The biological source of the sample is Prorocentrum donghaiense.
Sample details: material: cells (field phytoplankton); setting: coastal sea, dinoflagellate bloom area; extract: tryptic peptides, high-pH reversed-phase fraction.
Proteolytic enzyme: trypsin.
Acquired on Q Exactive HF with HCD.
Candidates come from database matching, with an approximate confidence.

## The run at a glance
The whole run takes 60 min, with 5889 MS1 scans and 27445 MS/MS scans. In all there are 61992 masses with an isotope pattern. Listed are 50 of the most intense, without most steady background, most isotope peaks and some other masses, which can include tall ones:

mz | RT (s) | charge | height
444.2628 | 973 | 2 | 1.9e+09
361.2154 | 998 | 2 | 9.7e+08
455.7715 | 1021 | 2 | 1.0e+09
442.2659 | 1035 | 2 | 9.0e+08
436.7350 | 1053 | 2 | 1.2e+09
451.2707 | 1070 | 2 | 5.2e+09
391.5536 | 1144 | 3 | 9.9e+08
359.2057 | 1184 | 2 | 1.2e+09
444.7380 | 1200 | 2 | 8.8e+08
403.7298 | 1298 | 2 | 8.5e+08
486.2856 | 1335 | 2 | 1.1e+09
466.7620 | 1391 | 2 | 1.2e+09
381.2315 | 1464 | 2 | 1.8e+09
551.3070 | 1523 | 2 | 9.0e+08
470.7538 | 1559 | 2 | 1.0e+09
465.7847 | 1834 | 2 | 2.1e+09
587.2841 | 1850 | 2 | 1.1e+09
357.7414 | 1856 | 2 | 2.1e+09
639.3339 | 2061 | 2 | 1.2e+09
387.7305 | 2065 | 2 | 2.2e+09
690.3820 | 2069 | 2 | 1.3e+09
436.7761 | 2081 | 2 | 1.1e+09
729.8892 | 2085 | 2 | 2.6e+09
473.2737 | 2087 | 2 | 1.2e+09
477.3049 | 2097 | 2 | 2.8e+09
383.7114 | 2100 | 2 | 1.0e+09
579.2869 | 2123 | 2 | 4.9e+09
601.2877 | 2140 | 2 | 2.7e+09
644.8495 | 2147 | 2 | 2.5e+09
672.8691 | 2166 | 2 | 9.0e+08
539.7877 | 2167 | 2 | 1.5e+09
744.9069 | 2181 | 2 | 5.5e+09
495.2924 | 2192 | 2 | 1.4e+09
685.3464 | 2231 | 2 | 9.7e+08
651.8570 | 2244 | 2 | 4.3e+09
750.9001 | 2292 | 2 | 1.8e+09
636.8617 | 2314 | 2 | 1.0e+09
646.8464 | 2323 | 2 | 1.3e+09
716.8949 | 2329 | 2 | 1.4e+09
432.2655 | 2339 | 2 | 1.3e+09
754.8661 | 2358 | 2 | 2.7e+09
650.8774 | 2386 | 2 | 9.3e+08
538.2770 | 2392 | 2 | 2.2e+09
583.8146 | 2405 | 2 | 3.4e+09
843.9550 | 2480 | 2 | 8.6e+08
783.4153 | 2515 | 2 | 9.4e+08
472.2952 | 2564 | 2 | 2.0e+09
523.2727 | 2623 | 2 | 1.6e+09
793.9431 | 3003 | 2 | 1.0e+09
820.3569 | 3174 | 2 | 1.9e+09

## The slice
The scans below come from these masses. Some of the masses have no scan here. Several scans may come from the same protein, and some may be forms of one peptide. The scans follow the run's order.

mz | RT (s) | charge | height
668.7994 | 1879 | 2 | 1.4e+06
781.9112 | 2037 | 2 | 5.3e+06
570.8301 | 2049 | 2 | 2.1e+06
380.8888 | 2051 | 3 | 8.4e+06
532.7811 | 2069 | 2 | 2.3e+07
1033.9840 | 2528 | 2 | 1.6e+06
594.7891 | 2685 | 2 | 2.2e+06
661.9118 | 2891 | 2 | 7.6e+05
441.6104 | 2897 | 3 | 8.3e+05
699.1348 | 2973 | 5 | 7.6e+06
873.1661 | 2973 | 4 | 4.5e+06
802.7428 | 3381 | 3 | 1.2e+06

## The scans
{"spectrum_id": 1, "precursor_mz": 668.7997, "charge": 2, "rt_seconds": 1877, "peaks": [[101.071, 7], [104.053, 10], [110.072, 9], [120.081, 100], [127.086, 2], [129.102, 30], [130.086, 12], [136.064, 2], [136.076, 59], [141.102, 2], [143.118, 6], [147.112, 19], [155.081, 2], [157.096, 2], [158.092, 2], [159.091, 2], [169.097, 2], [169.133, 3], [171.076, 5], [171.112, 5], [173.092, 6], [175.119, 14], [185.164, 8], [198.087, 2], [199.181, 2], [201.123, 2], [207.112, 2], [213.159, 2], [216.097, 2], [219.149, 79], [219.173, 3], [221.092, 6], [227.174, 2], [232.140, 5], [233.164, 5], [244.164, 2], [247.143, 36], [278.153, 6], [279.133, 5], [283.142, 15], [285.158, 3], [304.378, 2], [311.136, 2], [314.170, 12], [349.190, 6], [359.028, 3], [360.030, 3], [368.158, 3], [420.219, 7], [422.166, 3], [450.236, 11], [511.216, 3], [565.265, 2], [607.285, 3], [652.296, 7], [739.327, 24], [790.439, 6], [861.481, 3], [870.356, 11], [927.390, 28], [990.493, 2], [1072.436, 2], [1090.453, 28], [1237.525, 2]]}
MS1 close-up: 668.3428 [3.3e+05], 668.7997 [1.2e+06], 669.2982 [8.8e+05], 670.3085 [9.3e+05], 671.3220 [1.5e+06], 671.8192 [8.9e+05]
Peak labels:
* 147.112 = y1
* 278.153 = y2
* 349.190 = y3
* 450.236 = y4
* 565.265 = y5
* 652.296 = y6
* 739.327 = y7
* 927.390 = y9
* 1090.453 = y10
* 1237.525 = y11
* 247.143 = b2
* 129.102 = y1-H2O
* 130.086 = y1-NH3
* 1072.436 = y10-H2O
* 219.149 = a2
* 155.081 = int(TA-H2O)
* 173.092 = int(TA)
* 221.092 = int(YG)
* 283.142 = int(FY-CO)
* 311.136 = int(FY)
* 368.158 = int(FYG)
* 104.053 = imm(M)
* 120.081 = imm(F)
* 136.076 = imm(Y)
Peptide matches:
#1 VFYGMSSDTAMK | 0.99
From: GMP reductase (PCOR1329_LOCUS67150, A0ABN9WGI8, Prorocentrum cordatum)

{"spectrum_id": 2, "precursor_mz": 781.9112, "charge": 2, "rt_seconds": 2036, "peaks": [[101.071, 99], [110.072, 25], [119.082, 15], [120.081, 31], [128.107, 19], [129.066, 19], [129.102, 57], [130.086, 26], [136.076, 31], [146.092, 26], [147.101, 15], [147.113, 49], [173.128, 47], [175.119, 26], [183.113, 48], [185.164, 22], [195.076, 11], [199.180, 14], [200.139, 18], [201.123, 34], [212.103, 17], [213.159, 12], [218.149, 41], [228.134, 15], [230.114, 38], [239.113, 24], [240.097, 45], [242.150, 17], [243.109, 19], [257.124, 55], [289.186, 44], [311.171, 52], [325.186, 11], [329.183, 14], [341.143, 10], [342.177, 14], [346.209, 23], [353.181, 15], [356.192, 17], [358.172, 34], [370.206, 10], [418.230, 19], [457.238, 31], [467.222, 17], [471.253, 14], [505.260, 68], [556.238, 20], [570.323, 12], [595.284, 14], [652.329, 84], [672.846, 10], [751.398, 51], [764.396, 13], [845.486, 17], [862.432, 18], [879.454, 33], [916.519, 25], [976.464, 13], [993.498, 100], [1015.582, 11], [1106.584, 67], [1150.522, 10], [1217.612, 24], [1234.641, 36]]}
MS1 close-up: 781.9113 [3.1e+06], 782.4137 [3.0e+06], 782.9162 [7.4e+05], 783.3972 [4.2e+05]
Peak labels:
* 147.113 = y1
* 218.149 = y2
* 289.186 = y3
* 418.230 = y4
* 505.260 = y5
* 652.329 = y6
* 751.398 = y7
* 879.454 = y8
* 993.498 = y9
* 1106.584 = y10
* 1234.641 = y11
* 201.123 = b2
* 329.183 = b3
* 457.238 = b4
* 570.323 = b5
* 129.102 = y1-H2O
* 130.086 = y1-NH3
* 200.139 = y2-H2O
* 862.432 = y8-NH3
* 976.464 = y9-NH3
* 1217.612 = y11-NH3
* 672.846 = y12-H2O^2+
* 183.113 = b2-H2O
* 311.171 = b3-H2O
* 173.128 = a2
* 212.103 = int(TQ-H2O)
* 228.134 = int(LN)
* 230.114 = int(TQ)
* 242.150 = int(QL)
* 243.109 = int(NQ)
* 257.124 = int(QQ)
* 342.177 = int(NQV)
* 356.192 = int(QLN)
* 358.172 = int(TQQ)
* 370.206 = int(QQL)
* 471.253 = int(TQQL)
* 101.071 = imm(Q)
* 120.081 = imm(F)
Peptide matches:
#1 VTQQLNQVFSEAAK | 0.99
From: GMP reductase (PCOR1329_LOCUS67150, A0ABN9WGI8, Prorocentrum cordatum)

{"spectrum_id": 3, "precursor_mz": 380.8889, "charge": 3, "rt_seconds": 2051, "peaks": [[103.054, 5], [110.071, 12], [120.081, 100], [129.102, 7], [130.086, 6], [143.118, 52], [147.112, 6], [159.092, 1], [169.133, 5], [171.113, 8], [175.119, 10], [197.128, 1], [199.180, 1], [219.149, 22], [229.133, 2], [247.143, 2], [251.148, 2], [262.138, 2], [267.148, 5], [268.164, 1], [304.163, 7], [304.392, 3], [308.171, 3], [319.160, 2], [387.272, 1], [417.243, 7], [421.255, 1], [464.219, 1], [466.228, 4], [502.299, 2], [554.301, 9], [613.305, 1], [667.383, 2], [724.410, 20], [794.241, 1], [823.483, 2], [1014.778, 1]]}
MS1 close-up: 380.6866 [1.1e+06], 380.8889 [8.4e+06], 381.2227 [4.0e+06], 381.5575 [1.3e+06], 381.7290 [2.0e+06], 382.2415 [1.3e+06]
Peak labels:
* 175.119 = y1
* 304.163 = y2
* 554.301 = y4
* 667.383 = y5
* 823.483 = y7
* 171.113 = b2
* 417.243 = b4
* 724.410 = b7
* 143.118 = a2
* 219.149 = int(VF-CO)
* 247.143 = int(VF)
* 251.148 = int(LH)
* 308.171 = int(GLH)
* 421.255 = int(GLHL)
* 110.071 = imm(H)
* 120.081 = imm(F)
Peptide matches:
#1 AVFVGLHLER | 0.99
From: Uncharacterized protein (PCOR1329_LOCUS73353, A0ABN9X4I0, Prorocentrum cordatum)

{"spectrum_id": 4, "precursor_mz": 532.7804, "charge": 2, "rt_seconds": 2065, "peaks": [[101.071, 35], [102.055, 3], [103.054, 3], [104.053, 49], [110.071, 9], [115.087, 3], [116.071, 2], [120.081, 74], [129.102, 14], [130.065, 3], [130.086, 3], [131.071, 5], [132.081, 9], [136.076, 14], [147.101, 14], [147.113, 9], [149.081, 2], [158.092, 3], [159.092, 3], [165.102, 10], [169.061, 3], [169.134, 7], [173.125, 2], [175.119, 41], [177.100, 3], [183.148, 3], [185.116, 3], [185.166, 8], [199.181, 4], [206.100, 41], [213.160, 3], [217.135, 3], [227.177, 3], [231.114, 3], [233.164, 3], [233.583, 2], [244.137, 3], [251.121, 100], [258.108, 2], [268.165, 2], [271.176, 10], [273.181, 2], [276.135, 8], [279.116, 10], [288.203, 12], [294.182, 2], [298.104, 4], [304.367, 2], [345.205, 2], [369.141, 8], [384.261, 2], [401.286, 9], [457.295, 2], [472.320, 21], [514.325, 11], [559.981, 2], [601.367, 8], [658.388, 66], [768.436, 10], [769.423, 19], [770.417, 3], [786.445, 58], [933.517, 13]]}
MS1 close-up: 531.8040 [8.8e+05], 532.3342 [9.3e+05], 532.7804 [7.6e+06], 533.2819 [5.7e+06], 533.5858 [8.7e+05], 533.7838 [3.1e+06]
Peak labels:
* 175.119 = y1
* 288.203 = y2
* 401.286 = y3
* 472.320 = y4
* 601.367 = y5
* 658.388 = y6
* 786.445 = y7
* 933.517 = y8
* 279.116 = b2
* 158.092 = y1-NH3
* 271.176 = y2-NH3
* 384.261 = y3-NH3
* 768.436 = y7-H2O
* 769.423 = y7-NH3
* 251.121 = a2
* 199.181 = int(LL-CO)
* 227.177 = int(LL)
* 258.108 = int(GEA)
* 276.135 = int(FQ)
* 101.071 = imm(Q)
* 102.055 = imm(E)
* 104.053 = imm(M)
* 120.081 = imm(F)
Peptide matches:
#1 MFQGEALLR | 0.99
From: Small ribosomal subunit protein uS4 N-terminal domain-containing protein (PCOR1329_LOCUS82982, A0ABN9Y6P8, Prorocentrum cordatum)

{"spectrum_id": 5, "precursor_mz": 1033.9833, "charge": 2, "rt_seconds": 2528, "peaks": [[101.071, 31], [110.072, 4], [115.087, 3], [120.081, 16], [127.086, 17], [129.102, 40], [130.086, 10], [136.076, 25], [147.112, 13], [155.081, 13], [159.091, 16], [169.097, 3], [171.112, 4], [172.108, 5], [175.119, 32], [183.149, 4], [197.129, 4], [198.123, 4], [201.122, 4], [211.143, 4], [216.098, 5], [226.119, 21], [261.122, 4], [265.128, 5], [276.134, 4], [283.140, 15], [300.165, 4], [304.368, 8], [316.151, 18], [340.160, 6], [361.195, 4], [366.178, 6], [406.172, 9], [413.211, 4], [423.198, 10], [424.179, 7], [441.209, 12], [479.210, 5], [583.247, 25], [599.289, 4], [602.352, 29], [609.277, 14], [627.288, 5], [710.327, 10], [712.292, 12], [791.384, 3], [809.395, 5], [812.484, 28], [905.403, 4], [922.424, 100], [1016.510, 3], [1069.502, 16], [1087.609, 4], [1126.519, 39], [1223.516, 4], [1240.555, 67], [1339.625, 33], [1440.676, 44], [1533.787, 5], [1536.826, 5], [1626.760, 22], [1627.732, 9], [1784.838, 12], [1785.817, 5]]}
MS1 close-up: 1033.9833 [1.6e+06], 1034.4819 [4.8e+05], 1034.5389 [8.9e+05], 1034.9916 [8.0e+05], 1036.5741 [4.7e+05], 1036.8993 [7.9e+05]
Peak labels:
* 175.119 = y1
* 583.247 = y5
* 712.292 = y6
* 922.424 = y8
* 1069.502 = y9
* 1126.519 = y10
* 1240.555 = y11
* 1339.625 = y12
* 1440.676 = y13
* 1626.760 = y14
* 1784.838 = y16
* 155.081 = b2
* 283.140 = b3
* 340.160 = b4
* 441.209 = b5
* 627.288 = b6
* 905.403 = y8-NH3
* 265.128 = b3-H2O
* 423.198 = b5-H2O
* 424.179 = b5-NH3
* 609.277 = b6-H2O
* 710.327 = b7-H2O
* 809.395 = b8-H2O
* 127.086 = a2
* 413.211 = a5
* 599.289 = a6
* 183.149 = int(PI-CO)
* 198.123 = int(PQ-CO)
* 201.122 = int(TV)
* 211.143 = int(PI)
* 226.119 = int(PQ)
* 101.071 = imm(Q)
* 120.081 = imm(F)
* 159.091 = imm(W)
Peptide matches:
#1 GPQGTWTVNGFPIESM[Dioxidation]ASR | 0.85
From: Plastid light harvesting protein (PCOR1329_LOCUS71005, A0ABN9WVS4, Prorocentrum cordatum)

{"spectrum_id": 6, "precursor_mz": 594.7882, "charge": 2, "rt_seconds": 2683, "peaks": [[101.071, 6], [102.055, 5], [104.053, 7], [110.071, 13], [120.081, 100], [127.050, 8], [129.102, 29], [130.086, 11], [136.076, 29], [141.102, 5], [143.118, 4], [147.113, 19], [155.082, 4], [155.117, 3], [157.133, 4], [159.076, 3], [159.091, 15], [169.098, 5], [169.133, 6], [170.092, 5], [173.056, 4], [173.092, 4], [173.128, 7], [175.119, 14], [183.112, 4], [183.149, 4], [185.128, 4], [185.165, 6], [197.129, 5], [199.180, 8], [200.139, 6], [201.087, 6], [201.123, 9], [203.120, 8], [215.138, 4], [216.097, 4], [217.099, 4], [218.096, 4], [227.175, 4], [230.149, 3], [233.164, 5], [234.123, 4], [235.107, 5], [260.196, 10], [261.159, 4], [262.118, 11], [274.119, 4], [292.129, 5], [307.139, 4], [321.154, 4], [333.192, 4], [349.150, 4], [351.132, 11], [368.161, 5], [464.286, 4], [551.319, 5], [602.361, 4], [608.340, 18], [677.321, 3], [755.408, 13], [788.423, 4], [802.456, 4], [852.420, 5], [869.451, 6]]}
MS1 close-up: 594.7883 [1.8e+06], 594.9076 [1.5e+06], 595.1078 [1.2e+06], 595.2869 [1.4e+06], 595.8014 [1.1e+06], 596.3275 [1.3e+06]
Peak labels:
* 147.113 = y1
* 260.196 = y2
* 464.286 = y4
* 551.319 = y5
* 608.340 = y6
* 755.408 = y7
* 869.451 = y8
* 173.056 = b2
* 129.102 = y1-H2O
* 130.086 = y1-NH3
* 852.420 = y8-NH3
* 292.129 = a3
* 349.150 = int(FGSG)
* 120.081 = imm(F)
Peptide matches:
#1 GDFNFGSGFLK | 0.99
From: Plastid light harvesting protein (PCOR1329_LOCUS71005, A0ABN9WVS4, Prorocentrum cordatum)

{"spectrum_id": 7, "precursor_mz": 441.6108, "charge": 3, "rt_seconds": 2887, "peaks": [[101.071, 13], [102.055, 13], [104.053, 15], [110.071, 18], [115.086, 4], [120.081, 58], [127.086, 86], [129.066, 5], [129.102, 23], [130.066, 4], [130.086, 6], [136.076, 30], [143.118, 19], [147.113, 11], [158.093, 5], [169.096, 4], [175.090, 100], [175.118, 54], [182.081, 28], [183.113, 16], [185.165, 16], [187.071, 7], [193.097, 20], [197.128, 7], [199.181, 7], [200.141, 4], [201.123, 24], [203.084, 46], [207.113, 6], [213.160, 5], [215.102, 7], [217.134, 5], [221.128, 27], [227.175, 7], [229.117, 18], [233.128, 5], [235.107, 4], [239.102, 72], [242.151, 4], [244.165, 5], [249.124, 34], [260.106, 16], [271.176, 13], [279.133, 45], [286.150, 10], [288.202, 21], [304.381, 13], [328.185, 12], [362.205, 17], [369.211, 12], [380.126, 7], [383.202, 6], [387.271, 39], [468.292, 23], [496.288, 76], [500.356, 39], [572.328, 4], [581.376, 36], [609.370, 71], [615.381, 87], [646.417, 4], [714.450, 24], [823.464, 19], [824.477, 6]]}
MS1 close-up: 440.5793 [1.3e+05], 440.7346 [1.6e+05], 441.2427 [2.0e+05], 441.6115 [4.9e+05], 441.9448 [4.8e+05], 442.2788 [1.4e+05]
Peak labels:
* 175.118 = y1
* 288.202 = y2
* 387.271 = y3
* 500.356 = y4
* 615.381 = y5
* 714.450 = y6
* 286.150 = b2
* 383.202 = b3
* 496.288 = b4
* 609.370 = b5
* 823.464 = b7
* 158.093 = y1-NH3
* 271.176 = y2-NH3
* 468.292 = a4
* 581.376 = a5
* 328.185 = int(LVD)
* 102.055 = imm(E)
Peptide matches:
#1 REPLLVDIVLR | 0.99
From: peptidylprolyl isomerase (PCOR1329_LOCUS50467, A0ABN9UQ81, Prorocentrum cordatum)

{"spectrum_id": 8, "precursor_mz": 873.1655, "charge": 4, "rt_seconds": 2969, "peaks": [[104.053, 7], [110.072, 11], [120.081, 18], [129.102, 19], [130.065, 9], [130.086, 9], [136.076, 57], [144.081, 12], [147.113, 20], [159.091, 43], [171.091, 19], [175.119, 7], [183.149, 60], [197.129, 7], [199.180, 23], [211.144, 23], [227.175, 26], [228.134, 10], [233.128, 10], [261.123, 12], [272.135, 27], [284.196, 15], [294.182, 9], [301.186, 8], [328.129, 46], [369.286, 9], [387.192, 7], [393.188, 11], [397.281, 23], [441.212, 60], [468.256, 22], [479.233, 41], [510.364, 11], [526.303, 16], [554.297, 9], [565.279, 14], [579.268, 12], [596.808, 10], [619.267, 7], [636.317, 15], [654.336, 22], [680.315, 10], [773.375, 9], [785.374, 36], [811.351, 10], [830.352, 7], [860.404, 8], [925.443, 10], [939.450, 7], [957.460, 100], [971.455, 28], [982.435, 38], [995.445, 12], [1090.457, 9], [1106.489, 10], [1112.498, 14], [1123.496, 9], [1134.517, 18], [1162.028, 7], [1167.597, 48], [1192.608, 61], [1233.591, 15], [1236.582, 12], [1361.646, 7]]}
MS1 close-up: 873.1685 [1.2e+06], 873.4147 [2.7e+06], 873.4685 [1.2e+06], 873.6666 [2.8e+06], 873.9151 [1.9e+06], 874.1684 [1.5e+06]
Peak labels:
* 147.113 = y1
* 565.279 = y4
* 636.317 = y5
* 773.375 = y6
* 387.192 = y6^2+
* 957.460 = y8
* 479.233 = y8^2+
* 1167.597 = y10
* 272.135 = b2
* 468.256 = b4
* 654.336 = b5
* 785.374 = b6
* 393.188 = b6^2+
* 971.455 = b7
* 1134.517 = b8
* 1233.591 = b9
* 1361.646 = b10
* 982.435 = b15^2+
* 1112.498 = b17^2+
* 1162.028 = b18^2+
* 129.102 = y1-H2O
* 130.086 = y1-NH3
* 261.123 = y2-NH3
* 939.450 = y8-H2O
* 183.149 = int(PI-CO)
* 197.129 = int(PV)
* 211.144 = int(PI)
* 228.134 = int(VQ)
* 579.268 = int(P[Oxidation]AHAW)
* 680.315 = int(P[Oxidation]AHAWT)
* 104.053 = imm(M)
* 110.072 = imm(H)
* 136.076 = imm(Y)
* 159.091 = imm(W)
Peptide matches:
#1 RDPVWMWYVQDEKDDPYVPIP[Oxidation]AHAWTMK | 0.55
#2 RDPVWMWYVQDEKDDPYVPIPAH[Oxidation]AWTMK | 0.25
#3 RDPVWMWYVQDEKDDPYVPIPAHAWTM[Oxidation]K | 0.15
The doubt is over which residue is modified.
From: Large ribosomal subunit protein uL3c (PCOR1329_LOCUS39366, A0ABN9TJ99, Prorocentrum cordatum)
Probable co-eluting peptide: ILLGLLQNAESNADFK [z=2] - b2 227.175, y2 294.182, b4 397.281, b5 510.364, y9 995.445, y10 1123.496, y11 1236.582

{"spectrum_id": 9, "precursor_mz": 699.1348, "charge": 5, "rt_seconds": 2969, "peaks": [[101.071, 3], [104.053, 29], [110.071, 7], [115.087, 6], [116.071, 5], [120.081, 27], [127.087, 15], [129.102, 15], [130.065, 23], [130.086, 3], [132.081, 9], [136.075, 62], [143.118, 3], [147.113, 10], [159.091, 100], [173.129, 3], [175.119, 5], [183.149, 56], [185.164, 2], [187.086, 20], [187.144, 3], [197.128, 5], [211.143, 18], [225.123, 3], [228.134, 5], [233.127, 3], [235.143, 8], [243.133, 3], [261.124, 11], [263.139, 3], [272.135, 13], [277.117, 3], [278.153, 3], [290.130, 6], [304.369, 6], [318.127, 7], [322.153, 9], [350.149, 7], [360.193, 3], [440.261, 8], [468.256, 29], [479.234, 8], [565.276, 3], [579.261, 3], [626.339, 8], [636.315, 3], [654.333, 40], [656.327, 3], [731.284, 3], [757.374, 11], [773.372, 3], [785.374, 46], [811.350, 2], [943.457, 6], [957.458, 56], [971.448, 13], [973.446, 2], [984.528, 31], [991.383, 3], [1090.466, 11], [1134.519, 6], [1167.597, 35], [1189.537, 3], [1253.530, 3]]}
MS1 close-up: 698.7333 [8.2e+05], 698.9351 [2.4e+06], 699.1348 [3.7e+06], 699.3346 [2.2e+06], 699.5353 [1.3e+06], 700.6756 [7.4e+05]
Peak labels:
* 147.113 = y1
* 278.153 = y2
* 565.276 = y4
* 636.315 = y5
* 773.372 = y6
* 957.458 = y8
* 479.234 = y8^2+
* 1167.597 = y10
* 272.135 = b2
* 468.256 = b4
* 654.333 = b5
* 785.374 = b6
* 971.448 = b7
* 1134.519 = b8
* 129.102 = y1-H2O
* 130.086 = y1-NH3
* 261.124 = y2-NH3
* 440.261 = a4
* 626.339 = a5
* 757.374 = a6
* 943.457 = a7
* 183.149 = int(PI-CO)
* 197.128 = int(PV)
* 211.143 = int(PI)
* 228.134 = int(VQ)
* 235.143 = int(YV-CO)
* 263.139 = int(YV)
* 290.130 = int(WM-CO)
* 318.127 = int(WM)
* 322.153 = int(WY-CO)
* 350.149 = int(WY)
* 360.193 = int(PYV)
* 101.071 = imm(Q)
* 104.053 = imm(M)
* 110.071 = imm(H)
* 136.075 = imm(Y)
* 159.091 = imm(W)
Peptide matches:
#1 RDPVWMWYVQDEKDDPYVPIP[Oxidation]AHAWTMK picked at isotope +2 | 0.75
#2 RDPVWMWYVQDEKDDPYVPIPAH[Oxidation]AWTMK picked at isotope +2 | 0.10
The doubt is over which residue is modified.
From: Large ribosomal subunit protein uL3c (PCOR1329_LOCUS39366, A0ABN9TJ99, Prorocentrum cordatum)

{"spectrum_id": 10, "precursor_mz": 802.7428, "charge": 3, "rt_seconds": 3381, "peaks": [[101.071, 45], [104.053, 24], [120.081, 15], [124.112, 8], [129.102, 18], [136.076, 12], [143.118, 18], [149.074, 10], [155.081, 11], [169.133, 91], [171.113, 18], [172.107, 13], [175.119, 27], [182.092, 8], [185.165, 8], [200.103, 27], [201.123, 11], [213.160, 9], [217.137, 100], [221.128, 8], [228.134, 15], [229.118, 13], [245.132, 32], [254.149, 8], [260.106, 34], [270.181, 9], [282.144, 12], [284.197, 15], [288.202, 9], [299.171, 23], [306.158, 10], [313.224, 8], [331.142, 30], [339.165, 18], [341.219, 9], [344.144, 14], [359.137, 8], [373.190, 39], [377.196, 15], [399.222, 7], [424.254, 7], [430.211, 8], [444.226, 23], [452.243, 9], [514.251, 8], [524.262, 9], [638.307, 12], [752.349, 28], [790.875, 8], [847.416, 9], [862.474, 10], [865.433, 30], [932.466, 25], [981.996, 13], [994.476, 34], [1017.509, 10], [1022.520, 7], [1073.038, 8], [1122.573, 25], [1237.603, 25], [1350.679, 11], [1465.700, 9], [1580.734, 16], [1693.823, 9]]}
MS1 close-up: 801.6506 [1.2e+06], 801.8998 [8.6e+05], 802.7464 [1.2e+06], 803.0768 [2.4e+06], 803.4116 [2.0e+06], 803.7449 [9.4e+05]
Peak labels:
* 175.119 = y1
* 306.158 = y2
* 377.196 = y3
* 524.262 = y4
* 638.307 = y5
* 752.349 = y6
* 865.433 = y7
* 994.476 = y8
* 1122.573 = y9
* 1237.603 = y10
* 1350.679 = y11
* 1465.700 = y12
* 1580.734 = y13
* 790.875 = y13^2+
* 1693.823 = y14
* 847.416 = y14^2+
* 932.466 = y16^2+
* 981.996 = y17^2+
* 1017.509 = y18^2+
* 245.132 = b2
* 373.190 = b3
* 444.226 = b4
* 1073.038 = y19-NH3^2+
* 217.137 = a2
* 143.118 = int(AV-CO)
* 171.113 = int(AV)
* 172.107 = int(QA-CO)
* 200.103 = int(QA)
* 201.123 = int(LD-CO)
* 228.134 = int(LN)
* 229.118 = int(LD)
* 260.106 = int(MQ)
* 270.181 = int(VGL)
* 284.197 = int(GLL)
* 299.171 = int(QAV)
* 331.142 = int(MQA)
* 341.219 = int(AVGL)
* 344.144 = int(LDD)
* 399.222 = int(GLLD)
* 430.211 = int(MQAV)
* 101.071 = imm(Q)
* 104.053 = imm(M)
* 120.081 = imm(F)
Peptide matches:
#1 IMQAVGLLDDLDKELNNFAMR | 0.99
From: Nop domain-containing protein (PCOR1329_LOCUS70477, A0ABN9WY98, Prorocentrum cordatum)

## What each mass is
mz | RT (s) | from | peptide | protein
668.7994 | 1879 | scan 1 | VFYGMSSDTAMK | GMP reductase (A0ABN9WGI8)
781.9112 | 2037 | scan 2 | VTQQLNQVFSEAAK | GMP reductase (A0ABN9WGI8)
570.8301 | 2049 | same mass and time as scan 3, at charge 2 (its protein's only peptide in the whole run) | AVFVGLHLER | Uncharacterized protein (A0ABN9X4I0) (rests on one peptide)
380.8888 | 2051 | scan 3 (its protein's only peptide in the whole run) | AVFVGLHLER | Uncharacterized protein (A0ABN9X4I0) (rests on one peptide)
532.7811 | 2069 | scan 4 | MFQGEALLR | Small ribosomal subunit protein uS4 N-terminal domain-containing protein (A0ABN9Y6P8)
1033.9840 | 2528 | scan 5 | GPQGTWTVNGFPIESM[Dioxidation]ASR | Plastid light harvesting protein (A0ABN9WVS4)
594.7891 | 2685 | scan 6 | GDFNFGSGFLK | Plastid light harvesting protein (A0ABN9WVS4)
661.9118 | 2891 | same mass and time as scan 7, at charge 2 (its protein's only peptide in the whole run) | REPLLVDIVLR | peptidylprolyl isomerase (A0ABN9UQ81) (rests on one peptide)
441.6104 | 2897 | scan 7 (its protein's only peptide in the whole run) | REPLLVDIVLR | peptidylprolyl isomerase (A0ABN9UQ81) (rests on one peptide)
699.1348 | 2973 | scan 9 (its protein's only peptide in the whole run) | RDPVWMWYVQDEKDDPYVPIP[Oxidation]AHAWTMK picked at isotope +2 (site uncertain) | Large ribosomal subunit protein uL3c (A0ABN9TJ99) (rests on one peptide)
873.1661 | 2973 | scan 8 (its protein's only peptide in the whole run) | RDPVWMWYVQDEKDDPYVPIP[Oxidation]AHAWTMK (site uncertain) | Large ribosomal subunit protein uL3c (A0ABN9TJ99) (rests on one peptide)
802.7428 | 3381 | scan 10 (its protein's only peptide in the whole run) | IMQAVGLLDDLDKELNNFAMR | Nop domain-containing protein (A0ABN9WY98) (rests on one peptide)

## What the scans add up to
- Scans 1 and 2: 2 peptides of GMP reductase (PCOR1329_LOCUS67150, A0ABN9WGI8, Prorocentrum cordatum). These scans cover residues 26-37 and 97-110 of its 135 residues.
- Scans 5 and 6: 2 peptides of Plastid light harvesting protein (PCOR1329_LOCUS71005, A0ABN9WVS4, Prorocentrum cordatum). These scans cover residues 508-518 and 567-585 of its 1382 residues.